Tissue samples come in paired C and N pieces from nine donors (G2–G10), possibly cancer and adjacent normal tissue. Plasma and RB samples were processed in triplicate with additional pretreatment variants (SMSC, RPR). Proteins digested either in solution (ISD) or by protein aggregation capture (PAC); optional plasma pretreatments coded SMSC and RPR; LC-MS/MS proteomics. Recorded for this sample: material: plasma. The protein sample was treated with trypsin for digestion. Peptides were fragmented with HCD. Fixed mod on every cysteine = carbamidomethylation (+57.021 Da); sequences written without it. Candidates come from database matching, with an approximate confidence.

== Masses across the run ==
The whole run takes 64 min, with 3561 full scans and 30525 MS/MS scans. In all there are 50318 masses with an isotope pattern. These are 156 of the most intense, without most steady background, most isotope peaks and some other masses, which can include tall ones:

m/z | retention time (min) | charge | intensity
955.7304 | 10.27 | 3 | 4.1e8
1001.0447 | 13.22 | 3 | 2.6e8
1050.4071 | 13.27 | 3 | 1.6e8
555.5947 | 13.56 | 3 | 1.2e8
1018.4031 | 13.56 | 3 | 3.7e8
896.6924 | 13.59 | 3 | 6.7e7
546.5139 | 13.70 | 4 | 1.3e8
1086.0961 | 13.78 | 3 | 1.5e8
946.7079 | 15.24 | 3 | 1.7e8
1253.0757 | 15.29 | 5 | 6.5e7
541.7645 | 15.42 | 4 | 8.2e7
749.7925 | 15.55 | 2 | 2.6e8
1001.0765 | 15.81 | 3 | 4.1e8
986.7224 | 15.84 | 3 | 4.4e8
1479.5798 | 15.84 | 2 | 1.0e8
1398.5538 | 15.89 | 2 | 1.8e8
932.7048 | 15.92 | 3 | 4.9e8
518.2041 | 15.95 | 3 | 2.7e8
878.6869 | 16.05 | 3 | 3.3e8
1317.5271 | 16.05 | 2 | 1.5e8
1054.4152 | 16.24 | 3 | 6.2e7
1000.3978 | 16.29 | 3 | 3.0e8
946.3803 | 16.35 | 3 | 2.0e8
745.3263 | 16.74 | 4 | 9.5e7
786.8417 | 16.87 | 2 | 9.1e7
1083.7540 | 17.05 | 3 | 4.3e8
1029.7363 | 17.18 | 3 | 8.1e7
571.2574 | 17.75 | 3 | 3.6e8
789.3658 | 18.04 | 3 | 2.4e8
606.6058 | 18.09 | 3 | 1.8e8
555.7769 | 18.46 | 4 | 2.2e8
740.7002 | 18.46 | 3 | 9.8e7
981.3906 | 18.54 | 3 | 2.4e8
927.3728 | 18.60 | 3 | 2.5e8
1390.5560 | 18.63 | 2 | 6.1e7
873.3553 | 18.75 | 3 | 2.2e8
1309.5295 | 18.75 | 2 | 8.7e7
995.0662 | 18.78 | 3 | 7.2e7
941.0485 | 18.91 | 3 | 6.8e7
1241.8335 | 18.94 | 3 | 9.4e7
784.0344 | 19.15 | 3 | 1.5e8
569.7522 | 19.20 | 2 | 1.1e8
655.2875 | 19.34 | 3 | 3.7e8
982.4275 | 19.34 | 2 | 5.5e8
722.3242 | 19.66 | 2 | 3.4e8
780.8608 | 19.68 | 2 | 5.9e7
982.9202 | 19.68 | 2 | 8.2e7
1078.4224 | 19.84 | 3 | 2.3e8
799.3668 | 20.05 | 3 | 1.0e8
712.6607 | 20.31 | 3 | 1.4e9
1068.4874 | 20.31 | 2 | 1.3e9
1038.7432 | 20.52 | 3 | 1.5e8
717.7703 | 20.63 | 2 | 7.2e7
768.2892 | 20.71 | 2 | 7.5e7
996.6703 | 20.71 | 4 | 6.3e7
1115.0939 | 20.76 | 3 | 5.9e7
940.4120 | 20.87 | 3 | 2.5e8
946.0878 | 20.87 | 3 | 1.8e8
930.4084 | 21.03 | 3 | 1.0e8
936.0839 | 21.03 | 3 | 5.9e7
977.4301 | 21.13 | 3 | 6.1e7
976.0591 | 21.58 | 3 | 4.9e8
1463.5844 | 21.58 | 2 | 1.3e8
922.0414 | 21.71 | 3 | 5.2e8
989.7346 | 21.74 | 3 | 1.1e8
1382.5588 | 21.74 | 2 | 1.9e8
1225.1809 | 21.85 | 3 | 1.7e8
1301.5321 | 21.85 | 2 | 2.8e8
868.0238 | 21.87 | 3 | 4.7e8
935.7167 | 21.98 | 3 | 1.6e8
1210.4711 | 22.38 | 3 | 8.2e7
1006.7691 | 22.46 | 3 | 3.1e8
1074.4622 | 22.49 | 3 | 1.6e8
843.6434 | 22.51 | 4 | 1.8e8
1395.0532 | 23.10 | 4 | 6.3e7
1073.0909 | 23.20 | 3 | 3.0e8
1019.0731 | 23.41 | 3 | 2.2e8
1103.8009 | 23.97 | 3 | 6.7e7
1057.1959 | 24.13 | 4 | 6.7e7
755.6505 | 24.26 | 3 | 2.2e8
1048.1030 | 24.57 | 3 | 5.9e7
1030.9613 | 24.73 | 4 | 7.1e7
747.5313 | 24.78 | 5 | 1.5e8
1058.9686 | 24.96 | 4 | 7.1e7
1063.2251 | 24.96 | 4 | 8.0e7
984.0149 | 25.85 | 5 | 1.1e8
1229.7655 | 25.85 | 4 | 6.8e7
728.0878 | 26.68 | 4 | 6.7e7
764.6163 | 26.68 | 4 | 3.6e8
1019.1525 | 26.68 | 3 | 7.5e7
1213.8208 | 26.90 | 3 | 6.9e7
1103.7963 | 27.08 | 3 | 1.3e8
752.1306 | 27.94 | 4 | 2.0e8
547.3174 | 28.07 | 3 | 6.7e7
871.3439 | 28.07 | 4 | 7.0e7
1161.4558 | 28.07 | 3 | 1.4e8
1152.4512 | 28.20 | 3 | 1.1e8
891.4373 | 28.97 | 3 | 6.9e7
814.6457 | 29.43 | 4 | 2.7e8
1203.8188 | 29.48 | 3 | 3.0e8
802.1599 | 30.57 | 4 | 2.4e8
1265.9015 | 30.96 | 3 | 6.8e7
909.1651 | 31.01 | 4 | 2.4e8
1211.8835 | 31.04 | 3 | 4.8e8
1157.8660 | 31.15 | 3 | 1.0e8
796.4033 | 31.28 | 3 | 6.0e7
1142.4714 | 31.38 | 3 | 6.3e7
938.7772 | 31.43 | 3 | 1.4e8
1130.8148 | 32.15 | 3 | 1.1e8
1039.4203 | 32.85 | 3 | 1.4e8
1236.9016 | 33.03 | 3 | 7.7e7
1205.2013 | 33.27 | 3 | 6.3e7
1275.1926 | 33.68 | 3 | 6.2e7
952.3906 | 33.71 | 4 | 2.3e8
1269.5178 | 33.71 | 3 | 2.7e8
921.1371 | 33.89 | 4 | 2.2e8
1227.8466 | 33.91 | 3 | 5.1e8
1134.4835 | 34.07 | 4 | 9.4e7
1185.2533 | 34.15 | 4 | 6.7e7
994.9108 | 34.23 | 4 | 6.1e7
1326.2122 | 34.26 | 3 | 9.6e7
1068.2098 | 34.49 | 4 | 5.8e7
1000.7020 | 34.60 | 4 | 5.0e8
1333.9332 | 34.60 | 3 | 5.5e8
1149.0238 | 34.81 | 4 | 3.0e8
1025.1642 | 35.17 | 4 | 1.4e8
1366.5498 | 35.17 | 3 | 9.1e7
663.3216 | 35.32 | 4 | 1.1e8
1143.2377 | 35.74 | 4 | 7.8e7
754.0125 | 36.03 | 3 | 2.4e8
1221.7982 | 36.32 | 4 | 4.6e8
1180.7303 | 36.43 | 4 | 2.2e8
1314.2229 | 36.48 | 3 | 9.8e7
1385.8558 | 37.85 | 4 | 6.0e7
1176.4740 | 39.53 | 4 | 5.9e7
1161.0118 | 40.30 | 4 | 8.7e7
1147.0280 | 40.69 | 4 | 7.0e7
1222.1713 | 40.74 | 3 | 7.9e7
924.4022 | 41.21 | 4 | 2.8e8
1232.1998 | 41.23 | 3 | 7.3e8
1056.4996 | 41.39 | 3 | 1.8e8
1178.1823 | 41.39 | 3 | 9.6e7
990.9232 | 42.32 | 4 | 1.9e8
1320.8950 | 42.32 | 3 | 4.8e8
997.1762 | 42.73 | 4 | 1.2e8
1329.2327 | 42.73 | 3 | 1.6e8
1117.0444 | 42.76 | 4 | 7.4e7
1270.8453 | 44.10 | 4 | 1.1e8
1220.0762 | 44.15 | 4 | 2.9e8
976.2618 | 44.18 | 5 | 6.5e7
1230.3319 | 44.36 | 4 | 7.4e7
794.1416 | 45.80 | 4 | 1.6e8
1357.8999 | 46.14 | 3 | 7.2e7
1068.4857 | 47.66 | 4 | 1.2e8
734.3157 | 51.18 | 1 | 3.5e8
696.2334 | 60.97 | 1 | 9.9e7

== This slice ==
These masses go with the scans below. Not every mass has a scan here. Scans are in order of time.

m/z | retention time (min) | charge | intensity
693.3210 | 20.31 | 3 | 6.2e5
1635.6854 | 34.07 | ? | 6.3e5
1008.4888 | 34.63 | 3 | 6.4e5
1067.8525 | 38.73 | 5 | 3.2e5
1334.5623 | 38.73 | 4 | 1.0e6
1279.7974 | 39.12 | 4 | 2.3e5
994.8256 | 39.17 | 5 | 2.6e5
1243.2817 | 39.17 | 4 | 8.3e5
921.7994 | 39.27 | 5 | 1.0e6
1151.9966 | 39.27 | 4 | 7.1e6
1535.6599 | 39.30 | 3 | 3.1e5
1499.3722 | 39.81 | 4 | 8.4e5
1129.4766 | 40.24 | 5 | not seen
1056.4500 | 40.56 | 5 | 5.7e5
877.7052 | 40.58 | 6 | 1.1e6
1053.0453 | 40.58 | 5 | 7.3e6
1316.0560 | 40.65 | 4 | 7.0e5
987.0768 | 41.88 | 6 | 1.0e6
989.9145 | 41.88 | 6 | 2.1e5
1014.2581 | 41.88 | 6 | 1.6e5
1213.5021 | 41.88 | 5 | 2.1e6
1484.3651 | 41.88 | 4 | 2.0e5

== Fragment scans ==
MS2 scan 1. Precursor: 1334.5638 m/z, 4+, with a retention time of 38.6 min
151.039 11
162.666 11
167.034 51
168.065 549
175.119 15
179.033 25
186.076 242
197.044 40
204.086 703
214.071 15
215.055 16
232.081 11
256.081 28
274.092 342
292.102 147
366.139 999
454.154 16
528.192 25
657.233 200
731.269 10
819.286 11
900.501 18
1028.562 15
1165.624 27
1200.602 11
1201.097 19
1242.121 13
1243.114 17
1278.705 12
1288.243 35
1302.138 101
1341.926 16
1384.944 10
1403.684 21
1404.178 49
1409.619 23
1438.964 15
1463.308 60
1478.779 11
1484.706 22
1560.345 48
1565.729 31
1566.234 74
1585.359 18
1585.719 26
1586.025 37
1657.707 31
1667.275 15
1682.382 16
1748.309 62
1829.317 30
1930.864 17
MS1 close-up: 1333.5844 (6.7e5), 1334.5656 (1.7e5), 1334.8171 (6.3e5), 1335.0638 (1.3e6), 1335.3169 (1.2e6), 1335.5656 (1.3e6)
Fragment annotation: 175.119 y1, 900.501 y7, 1028.562 y8, 1165.624 y9, 1278.705 y10, 1478.779 y12, 168.065 oxonium HexNAc-2H2O, 186.076 oxonium HexNAc-H2O, 204.086 oxonium HexNAc, 274.092 oxonium NeuAc-H2O, 292.102 oxonium NeuAc, 366.139 oxonium HexHexNAc, 528.192 oxonium Hex2HexNAc, 657.233 oxonium HexHexNAcNeuAc, 1200.602 Y0++, 1302.138 Y1++, 1403.684 Y2++, 1484.706 Y3++, 1565.729 Y4++, 1201.097 Y0++ M+1, 1404.178 Y2++ M+1, 1566.234 Y4++ M+1
Putative IDs:
  FN[Glycan:HexNAc6Hex7NeuAc2]LTETSEAEIHQSFQHLLR | 90%

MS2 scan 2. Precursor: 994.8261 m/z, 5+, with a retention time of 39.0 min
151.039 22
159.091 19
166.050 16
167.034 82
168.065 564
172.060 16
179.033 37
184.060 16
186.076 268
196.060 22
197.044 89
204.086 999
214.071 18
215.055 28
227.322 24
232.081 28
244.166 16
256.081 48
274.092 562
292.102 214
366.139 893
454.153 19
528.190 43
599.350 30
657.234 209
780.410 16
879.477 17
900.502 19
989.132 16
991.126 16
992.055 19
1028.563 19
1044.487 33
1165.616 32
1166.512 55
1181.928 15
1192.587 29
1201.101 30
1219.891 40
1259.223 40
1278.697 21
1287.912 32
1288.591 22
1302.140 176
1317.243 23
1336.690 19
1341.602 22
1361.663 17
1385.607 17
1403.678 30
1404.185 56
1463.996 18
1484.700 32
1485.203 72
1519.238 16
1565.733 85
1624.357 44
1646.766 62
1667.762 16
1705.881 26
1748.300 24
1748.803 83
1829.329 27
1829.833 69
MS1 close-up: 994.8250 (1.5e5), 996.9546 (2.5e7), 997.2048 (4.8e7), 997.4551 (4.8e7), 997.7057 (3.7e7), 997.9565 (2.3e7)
Fragment annotation: 900.502 y7, 1028.563 y8, 1165.616 y9, 1278.697 y10, 168.065 oxonium HexNAc-2H2O, 186.076 oxonium HexNAc-H2O, 204.086 oxonium HexNAc, 274.092 oxonium NeuAc-H2O, 292.102 oxonium NeuAc, 366.139 oxonium HexHexNAc, 528.190 oxonium Hex2HexNAc, 657.234 oxonium HexHexNAcNeuAc, 1302.140 Y1++, 1403.678 Y2++, 1484.700 Y3++, 1565.733 Y4++, 1646.766 Y5++, 1404.185 Y2++ M+1, 1485.203 Y3++ M+1
Putative IDs:
  FN[Glycan:HexNAc5Hex6NeuAc2]LTETSEAEIHQSFQHLLR | 90%

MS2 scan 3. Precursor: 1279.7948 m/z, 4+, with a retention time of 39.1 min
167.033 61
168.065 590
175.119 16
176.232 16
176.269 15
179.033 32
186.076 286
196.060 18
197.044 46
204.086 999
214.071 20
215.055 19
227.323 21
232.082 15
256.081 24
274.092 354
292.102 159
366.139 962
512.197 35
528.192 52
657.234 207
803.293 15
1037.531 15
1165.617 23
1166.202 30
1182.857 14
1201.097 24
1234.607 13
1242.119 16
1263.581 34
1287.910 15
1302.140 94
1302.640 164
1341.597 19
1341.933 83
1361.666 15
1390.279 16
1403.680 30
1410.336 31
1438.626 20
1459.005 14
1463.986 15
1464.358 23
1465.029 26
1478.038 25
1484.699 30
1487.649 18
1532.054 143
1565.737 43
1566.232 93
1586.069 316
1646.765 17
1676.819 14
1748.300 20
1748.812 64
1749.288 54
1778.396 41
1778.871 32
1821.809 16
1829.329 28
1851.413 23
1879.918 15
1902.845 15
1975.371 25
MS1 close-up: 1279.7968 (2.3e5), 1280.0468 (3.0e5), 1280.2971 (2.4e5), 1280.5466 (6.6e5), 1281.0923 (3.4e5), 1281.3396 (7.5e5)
Fragment annotation: none made
Putative IDs: unassigned

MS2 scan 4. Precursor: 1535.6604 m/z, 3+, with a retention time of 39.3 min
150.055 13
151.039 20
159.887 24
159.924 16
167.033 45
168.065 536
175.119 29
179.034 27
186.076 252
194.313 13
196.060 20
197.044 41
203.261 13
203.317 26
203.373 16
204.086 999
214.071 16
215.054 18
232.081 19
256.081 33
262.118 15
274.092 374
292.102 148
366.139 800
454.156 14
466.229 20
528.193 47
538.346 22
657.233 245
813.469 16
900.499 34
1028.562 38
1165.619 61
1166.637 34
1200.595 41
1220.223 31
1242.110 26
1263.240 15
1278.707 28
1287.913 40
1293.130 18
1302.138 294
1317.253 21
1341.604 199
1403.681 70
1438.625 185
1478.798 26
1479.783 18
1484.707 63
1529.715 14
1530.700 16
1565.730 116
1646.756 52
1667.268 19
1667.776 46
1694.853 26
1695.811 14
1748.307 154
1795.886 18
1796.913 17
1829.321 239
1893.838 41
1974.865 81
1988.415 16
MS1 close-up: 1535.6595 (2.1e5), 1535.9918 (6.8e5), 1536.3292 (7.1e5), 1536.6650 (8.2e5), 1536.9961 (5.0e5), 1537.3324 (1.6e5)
Fragment annotation: 175.119 y1, 538.346 y4, 813.469 y6, 900.499 y7, 1028.562 y8, 1165.619 y9, 1278.707 y10, 1478.798 y12, 1694.853 y14, 1795.886 y15, 262.118 b2, 168.065 oxonium HexNAc-2H2O, 186.076 oxonium HexNAc-H2O, 204.086 oxonium HexNAc, 274.092 oxonium NeuAc-H2O, 292.102 oxonium NeuAc, 366.139 oxonium HexHexNAc, 528.193 oxonium Hex2HexNAc, 657.233 oxonium HexHexNAcNeuAc, 1200.595 Y0++, 1302.138 Y1++, 1403.681 Y2++, 1484.707 Y3++, 1565.730 Y4++, 1646.756 Y5++
Putative IDs:
  FN[Glycan:HexNAc4Hex5NeuAc2]LTETSEAEIHQSFQHLLR | 90%

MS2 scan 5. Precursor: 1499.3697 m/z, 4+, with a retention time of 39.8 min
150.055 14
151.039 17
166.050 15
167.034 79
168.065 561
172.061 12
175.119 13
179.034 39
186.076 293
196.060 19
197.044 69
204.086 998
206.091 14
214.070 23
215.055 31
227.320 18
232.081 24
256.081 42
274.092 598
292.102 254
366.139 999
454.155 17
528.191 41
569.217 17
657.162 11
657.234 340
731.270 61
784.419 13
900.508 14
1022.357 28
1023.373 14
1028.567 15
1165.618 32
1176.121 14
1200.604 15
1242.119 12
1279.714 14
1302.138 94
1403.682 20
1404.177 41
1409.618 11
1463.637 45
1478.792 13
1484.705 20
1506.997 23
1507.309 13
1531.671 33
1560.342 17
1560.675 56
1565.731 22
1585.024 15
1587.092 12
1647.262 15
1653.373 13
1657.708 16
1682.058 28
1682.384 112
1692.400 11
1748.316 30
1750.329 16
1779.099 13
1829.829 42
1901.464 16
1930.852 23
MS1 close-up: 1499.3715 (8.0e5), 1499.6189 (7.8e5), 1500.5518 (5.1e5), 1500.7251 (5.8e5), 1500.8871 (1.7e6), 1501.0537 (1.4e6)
Fragment annotation: 175.119 y1, 900.508 y7, 1028.567 y8, 1165.618 y9, 1478.792 y12, 168.065 oxonium HexNAc-2H2O, 186.076 oxonium HexNAc-H2O, 204.086 oxonium HexNAc, 274.092 oxonium NeuAc-H2O, 292.102 oxonium NeuAc, 366.139 oxonium HexHexNAc, 528.191 oxonium Hex2HexNAc, 657.234 oxonium HexHexNAcNeuAc, 1200.604 Y0++, 1302.138 Y1++, 1403.682 Y2++, 1484.705 Y3++, 1565.731 Y4++, 1404.177 Y2++ M+1
Putative IDs:
  FNLTETSEAEIHQSFQHLLR carrying about 3592 Da of N-glycan of unsettled composition, taking the precursor as the M+2 isotope peak | 90%

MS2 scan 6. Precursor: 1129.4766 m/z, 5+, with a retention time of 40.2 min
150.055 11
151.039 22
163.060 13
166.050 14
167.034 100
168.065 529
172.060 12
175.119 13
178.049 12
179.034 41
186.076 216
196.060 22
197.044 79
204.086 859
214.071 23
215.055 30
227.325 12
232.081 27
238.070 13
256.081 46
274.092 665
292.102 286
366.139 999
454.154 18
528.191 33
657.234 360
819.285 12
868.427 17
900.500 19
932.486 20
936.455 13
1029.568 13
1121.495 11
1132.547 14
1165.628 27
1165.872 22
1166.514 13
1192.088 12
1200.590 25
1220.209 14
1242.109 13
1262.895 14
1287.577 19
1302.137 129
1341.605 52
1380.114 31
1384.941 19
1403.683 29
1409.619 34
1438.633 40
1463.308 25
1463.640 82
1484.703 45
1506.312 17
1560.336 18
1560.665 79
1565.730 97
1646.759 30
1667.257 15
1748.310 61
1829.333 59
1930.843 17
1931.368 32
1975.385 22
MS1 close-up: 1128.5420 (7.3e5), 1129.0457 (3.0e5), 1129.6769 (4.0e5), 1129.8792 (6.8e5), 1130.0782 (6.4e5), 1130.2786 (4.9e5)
Fragment annotation: none made
Putative IDs: not identified

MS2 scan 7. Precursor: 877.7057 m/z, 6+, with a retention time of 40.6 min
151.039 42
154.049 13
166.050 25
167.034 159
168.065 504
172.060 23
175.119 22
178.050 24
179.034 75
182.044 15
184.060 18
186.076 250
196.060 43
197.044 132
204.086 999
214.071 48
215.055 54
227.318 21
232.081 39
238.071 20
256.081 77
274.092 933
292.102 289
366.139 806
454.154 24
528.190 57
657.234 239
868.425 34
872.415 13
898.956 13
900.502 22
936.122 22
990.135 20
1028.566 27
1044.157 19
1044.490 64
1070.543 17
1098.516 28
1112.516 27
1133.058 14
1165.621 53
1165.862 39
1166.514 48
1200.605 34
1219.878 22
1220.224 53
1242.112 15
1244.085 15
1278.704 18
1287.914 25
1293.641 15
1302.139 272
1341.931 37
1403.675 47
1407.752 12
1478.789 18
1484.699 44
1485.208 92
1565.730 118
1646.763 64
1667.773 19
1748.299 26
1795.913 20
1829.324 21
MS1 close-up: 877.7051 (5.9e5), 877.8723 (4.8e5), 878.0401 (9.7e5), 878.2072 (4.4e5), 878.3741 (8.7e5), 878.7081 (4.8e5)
Fragment annotation: 175.119 y1, 900.502 y7, 1028.566 y8, 1165.621 y9, 1278.704 y10, 1407.752 y11, 1478.789 y12, 1795.913 y15, 168.065 oxonium HexNAc-2H2O, 186.076 oxonium HexNAc-H2O, 204.086 oxonium HexNAc, 274.092 oxonium NeuAc-H2O, 292.102 oxonium NeuAc, 366.139 oxonium HexHexNAc, 528.190 oxonium Hex2HexNAc, 657.234 oxonium HexHexNAcNeuAc, 868.425 Y1+++, 936.122 Y2+++, 990.135 Y3+++, 1044.157 Y4+++, 1200.605 Y0++, 1302.139 Y1++, 1403.675 Y2++, 1484.699 Y3++, 1565.730 Y4++, 1646.763 Y5++, 1044.490 Y4+++ M+1, 1485.208 Y3++ M+1
Putative IDs:
  FN[Glycan:HexNAc5Hex6NeuAc3]LTETSEAEIHQSFQHLLR | 90%

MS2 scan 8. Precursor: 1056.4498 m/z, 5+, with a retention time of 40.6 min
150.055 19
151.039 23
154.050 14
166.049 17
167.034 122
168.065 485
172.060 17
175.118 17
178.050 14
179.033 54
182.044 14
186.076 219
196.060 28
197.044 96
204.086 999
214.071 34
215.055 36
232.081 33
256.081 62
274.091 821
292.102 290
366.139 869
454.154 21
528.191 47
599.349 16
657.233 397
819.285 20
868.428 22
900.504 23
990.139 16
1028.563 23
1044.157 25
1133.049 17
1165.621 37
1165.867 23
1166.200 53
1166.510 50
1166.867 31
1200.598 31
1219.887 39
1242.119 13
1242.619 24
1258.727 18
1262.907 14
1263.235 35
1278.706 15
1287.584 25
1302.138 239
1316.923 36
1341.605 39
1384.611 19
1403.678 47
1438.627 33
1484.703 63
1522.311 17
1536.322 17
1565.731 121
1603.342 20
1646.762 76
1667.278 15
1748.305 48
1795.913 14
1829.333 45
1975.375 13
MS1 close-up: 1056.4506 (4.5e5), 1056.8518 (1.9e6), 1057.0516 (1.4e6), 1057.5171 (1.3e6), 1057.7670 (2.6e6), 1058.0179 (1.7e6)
Fragment annotation: 175.118 y1, 900.504 y7, 1028.563 y8, 1165.621 y9, 1278.706 y10, 1795.913 y15, 168.065 oxonium HexNAc-2H2O, 186.076 oxonium HexNAc-H2O, 204.086 oxonium HexNAc, 274.091 oxonium NeuAc-H2O, 292.102 oxonium NeuAc, 366.139 oxonium HexHexNAc, 528.191 oxonium Hex2HexNAc, 657.233 oxonium HexHexNAcNeuAc, 868.428 Y1+++, 990.139 Y3+++, 1044.157 Y4+++, 1200.598 Y0++, 1302.138 Y1++, 1403.678 Y2++, 1484.703 Y3++, 1565.731 Y4++, 1646.762 Y5++
Putative IDs:
  FNLTETSEAEIHQSFQHLLR carrying about 2878 Da of N-glycan of unsettled composition | 90%

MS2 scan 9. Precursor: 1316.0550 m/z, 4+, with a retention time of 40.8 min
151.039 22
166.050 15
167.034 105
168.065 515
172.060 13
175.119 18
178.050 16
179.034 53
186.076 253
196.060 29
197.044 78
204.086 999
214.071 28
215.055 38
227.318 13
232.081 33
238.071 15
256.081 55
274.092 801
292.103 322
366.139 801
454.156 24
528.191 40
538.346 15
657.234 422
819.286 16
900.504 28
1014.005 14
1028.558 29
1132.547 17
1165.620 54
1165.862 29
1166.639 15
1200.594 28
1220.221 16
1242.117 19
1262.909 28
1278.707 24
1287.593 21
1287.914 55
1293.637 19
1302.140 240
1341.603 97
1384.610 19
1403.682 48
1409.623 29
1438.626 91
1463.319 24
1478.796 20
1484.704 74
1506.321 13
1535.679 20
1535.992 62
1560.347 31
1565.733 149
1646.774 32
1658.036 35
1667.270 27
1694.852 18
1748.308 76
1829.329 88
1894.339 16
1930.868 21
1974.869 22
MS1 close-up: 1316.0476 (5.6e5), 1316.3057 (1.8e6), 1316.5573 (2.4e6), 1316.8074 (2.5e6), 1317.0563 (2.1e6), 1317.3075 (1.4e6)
Fragment annotation: 175.119 y1, 538.346 y4, 900.504 y7, 1028.558 y8, 1165.620 y9, 1278.707 y10, 1478.796 y12, 1694.852 y14, 168.065 oxonium HexNAc-2H2O, 186.076 oxonium HexNAc-H2O, 204.086 oxonium HexNAc, 274.092 oxonium NeuAc-H2O, 292.103 oxonium NeuAc, 366.139 oxonium HexHexNAc, 528.191 oxonium Hex2HexNAc, 657.234 oxonium HexHexNAcNeuAc, 1200.594 Y0++, 1302.140 Y1++, 1403.682 Y2++, 1484.704 Y3++, 1565.733 Y4++
Putative IDs:
  FN[Glycan:HexNAc5Hex6NeuAc3]LTETSEAEIHQSFQHLLR | 90%

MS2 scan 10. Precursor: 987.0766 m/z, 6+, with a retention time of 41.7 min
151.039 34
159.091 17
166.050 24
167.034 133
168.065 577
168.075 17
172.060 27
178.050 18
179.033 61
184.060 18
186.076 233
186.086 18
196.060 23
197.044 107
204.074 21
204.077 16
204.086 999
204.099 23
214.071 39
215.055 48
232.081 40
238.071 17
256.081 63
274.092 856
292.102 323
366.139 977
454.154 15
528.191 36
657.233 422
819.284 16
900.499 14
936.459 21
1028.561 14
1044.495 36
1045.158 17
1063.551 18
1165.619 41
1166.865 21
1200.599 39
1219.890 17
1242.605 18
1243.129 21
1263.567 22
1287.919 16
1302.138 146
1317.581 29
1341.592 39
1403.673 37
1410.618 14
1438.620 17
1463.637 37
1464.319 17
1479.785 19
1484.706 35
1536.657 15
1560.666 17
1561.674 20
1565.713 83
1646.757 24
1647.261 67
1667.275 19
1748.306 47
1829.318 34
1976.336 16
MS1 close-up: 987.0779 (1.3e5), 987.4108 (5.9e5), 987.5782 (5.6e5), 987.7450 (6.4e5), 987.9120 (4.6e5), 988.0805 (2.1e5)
Fragment annotation: none made
Putative IDs: none found

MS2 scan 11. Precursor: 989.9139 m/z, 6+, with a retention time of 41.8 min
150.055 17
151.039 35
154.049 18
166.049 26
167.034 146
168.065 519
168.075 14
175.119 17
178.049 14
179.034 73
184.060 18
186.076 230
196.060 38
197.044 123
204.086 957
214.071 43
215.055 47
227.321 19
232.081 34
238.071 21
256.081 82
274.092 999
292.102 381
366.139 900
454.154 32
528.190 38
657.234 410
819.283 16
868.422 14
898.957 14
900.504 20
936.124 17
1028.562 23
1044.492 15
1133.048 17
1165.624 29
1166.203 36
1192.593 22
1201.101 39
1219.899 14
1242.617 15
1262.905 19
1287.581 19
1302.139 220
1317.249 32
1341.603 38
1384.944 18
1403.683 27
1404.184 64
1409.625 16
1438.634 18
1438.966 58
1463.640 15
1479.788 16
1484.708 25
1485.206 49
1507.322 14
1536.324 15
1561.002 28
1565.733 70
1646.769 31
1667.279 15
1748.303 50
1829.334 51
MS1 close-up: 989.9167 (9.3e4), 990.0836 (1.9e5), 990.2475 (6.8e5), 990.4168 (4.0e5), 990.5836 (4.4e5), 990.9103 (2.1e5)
Fragment annotation: 175.119 y1, 900.504 y7, 1028.562 y8, 1165.624 y9, 168.065 oxonium HexNAc-2H2O, 186.076 oxonium HexNAc-H2O, 204.086 oxonium HexNAc, 274.092 oxonium NeuAc-H2O, 292.102 oxonium NeuAc, 366.139 oxonium HexHexNAc, 528.190 oxonium Hex2HexNAc, 657.234 oxonium HexHexNAcNeuAc, 868.422 Y1+++, 936.124 Y2+++, 1302.139 Y1++, 1403.683 Y2++, 1484.708 Y3++, 1565.733 Y4++, 1646.769 Y5++, 1404.184 Y2++ M+1, 1485.206 Y3++ M+1
Putative IDs:
  FNLTETSEAEIHQSFQHLLR plus an N-glycan near 3534 Da; its composition is open | 90%

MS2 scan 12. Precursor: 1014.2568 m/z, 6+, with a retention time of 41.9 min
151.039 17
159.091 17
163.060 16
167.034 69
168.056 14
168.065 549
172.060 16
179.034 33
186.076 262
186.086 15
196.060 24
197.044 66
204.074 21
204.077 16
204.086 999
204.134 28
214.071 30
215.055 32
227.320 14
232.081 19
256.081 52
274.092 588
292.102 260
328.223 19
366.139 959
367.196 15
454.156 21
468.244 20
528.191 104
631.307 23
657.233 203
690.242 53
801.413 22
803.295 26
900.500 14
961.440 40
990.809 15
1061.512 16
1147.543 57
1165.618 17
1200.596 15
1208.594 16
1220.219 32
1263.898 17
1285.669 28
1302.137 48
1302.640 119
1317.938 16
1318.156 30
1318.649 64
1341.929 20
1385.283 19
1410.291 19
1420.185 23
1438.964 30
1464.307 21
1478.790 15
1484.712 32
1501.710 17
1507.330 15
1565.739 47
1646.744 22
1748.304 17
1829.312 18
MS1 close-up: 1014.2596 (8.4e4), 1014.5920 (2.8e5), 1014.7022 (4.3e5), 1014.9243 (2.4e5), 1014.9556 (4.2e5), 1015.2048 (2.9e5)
Fragment annotation: none made
Putative IDs: unidentified

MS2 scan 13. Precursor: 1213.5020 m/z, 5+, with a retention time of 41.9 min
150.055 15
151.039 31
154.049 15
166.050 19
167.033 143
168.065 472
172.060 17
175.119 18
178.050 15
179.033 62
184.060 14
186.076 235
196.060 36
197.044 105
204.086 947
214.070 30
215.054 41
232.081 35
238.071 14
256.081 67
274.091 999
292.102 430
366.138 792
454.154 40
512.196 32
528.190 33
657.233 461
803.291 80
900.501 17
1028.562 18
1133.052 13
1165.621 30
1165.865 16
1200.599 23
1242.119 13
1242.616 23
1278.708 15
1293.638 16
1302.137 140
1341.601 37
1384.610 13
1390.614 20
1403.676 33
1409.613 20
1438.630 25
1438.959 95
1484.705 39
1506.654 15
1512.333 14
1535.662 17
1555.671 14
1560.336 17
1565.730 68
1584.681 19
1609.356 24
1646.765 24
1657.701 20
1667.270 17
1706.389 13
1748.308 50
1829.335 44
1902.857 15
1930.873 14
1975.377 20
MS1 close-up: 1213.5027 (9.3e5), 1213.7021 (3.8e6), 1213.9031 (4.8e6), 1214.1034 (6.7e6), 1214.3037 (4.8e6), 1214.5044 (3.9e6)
Fragment annotation: 175.119 y1, 900.501 y7, 1028.562 y8, 1165.621 y9, 1278.708 y10, 168.065 oxonium HexNAc-2H2O, 186.076 oxonium HexNAc-H2O, 204.086 oxonium HexNAc, 274.091 oxonium NeuAc-H2O, 292.102 oxonium NeuAc, 366.138 oxonium HexHexNAc, 512.196 oxonium HexHexNAcFuc, 528.190 oxonium Hex2HexNAc, 657.233 oxonium HexHexNAcNeuAc, 1200.599 Y0++, 1302.137 Y1++, 1403.676 Y2++, 1484.705 Y3++, 1565.730 Y4++, 1646.765 Y5++
Putative IDs:
  FN[Glycan:HexNAc6Hex7Fuc1NeuAc4]LTETSEAEIHQSFQHLLR | 90%

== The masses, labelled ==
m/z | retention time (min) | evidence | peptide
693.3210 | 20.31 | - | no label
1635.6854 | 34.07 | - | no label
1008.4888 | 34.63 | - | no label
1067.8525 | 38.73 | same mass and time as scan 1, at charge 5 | FN[Glycan:HexNAc6Hex7NeuAc2]LTETSEAEIHQSFQHLLR
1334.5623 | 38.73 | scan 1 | FN[Glycan:HexNAc6Hex7NeuAc2]LTETSEAEIHQSFQHLLR
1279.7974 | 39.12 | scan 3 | no label
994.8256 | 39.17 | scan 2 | FN[Glycan:HexNAc5Hex6NeuAc2]LTETSEAEIHQSFQHLLR
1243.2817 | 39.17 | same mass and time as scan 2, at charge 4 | FN[Glycan:HexNAc5Hex6NeuAc2]LTETSEAEIHQSFQHLLR
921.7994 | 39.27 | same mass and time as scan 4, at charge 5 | FN[Glycan:HexNAc4Hex5NeuAc2]LTETSEAEIHQSFQHLLR
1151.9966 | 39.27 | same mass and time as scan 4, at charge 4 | FN[Glycan:HexNAc4Hex5NeuAc2]LTETSEAEIHQSFQHLLR
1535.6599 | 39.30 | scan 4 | FN[Glycan:HexNAc4Hex5NeuAc2]LTETSEAEIHQSFQHLLR
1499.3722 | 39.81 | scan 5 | FNLTETSEAEIHQSFQHLLR plus an N-glycan near 3592 Da; its composition is open, taking the precursor as the M+2 isotope peak
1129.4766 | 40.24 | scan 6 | no label
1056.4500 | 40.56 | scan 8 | FNLTETSEAEIHQSFQHLLR plus an N-glycan near 2878 Da; its composition is open
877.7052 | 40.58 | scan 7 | FN[Glycan:HexNAc5Hex6NeuAc3]LTETSEAEIHQSFQHLLR
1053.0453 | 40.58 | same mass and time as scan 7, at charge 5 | FN[Glycan:HexNAc5Hex6NeuAc3]LTETSEAEIHQSFQHLLR
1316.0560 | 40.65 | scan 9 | FN[Glycan:HexNAc5Hex6NeuAc3]LTETSEAEIHQSFQHLLR
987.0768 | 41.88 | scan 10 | no label
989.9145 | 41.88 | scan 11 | FNLTETSEAEIHQSFQHLLR carrying about 3534 Da of N-glycan of unsettled composition
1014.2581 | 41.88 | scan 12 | no label
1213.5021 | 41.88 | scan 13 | FN[Glycan:HexNAc6Hex7Fuc1NeuAc4]LTETSEAEIHQSFQHLLR
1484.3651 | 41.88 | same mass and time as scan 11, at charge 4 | FNLTETSEAEIHQSFQHLLR with an N-glycan of about 3534 Da, composition not settled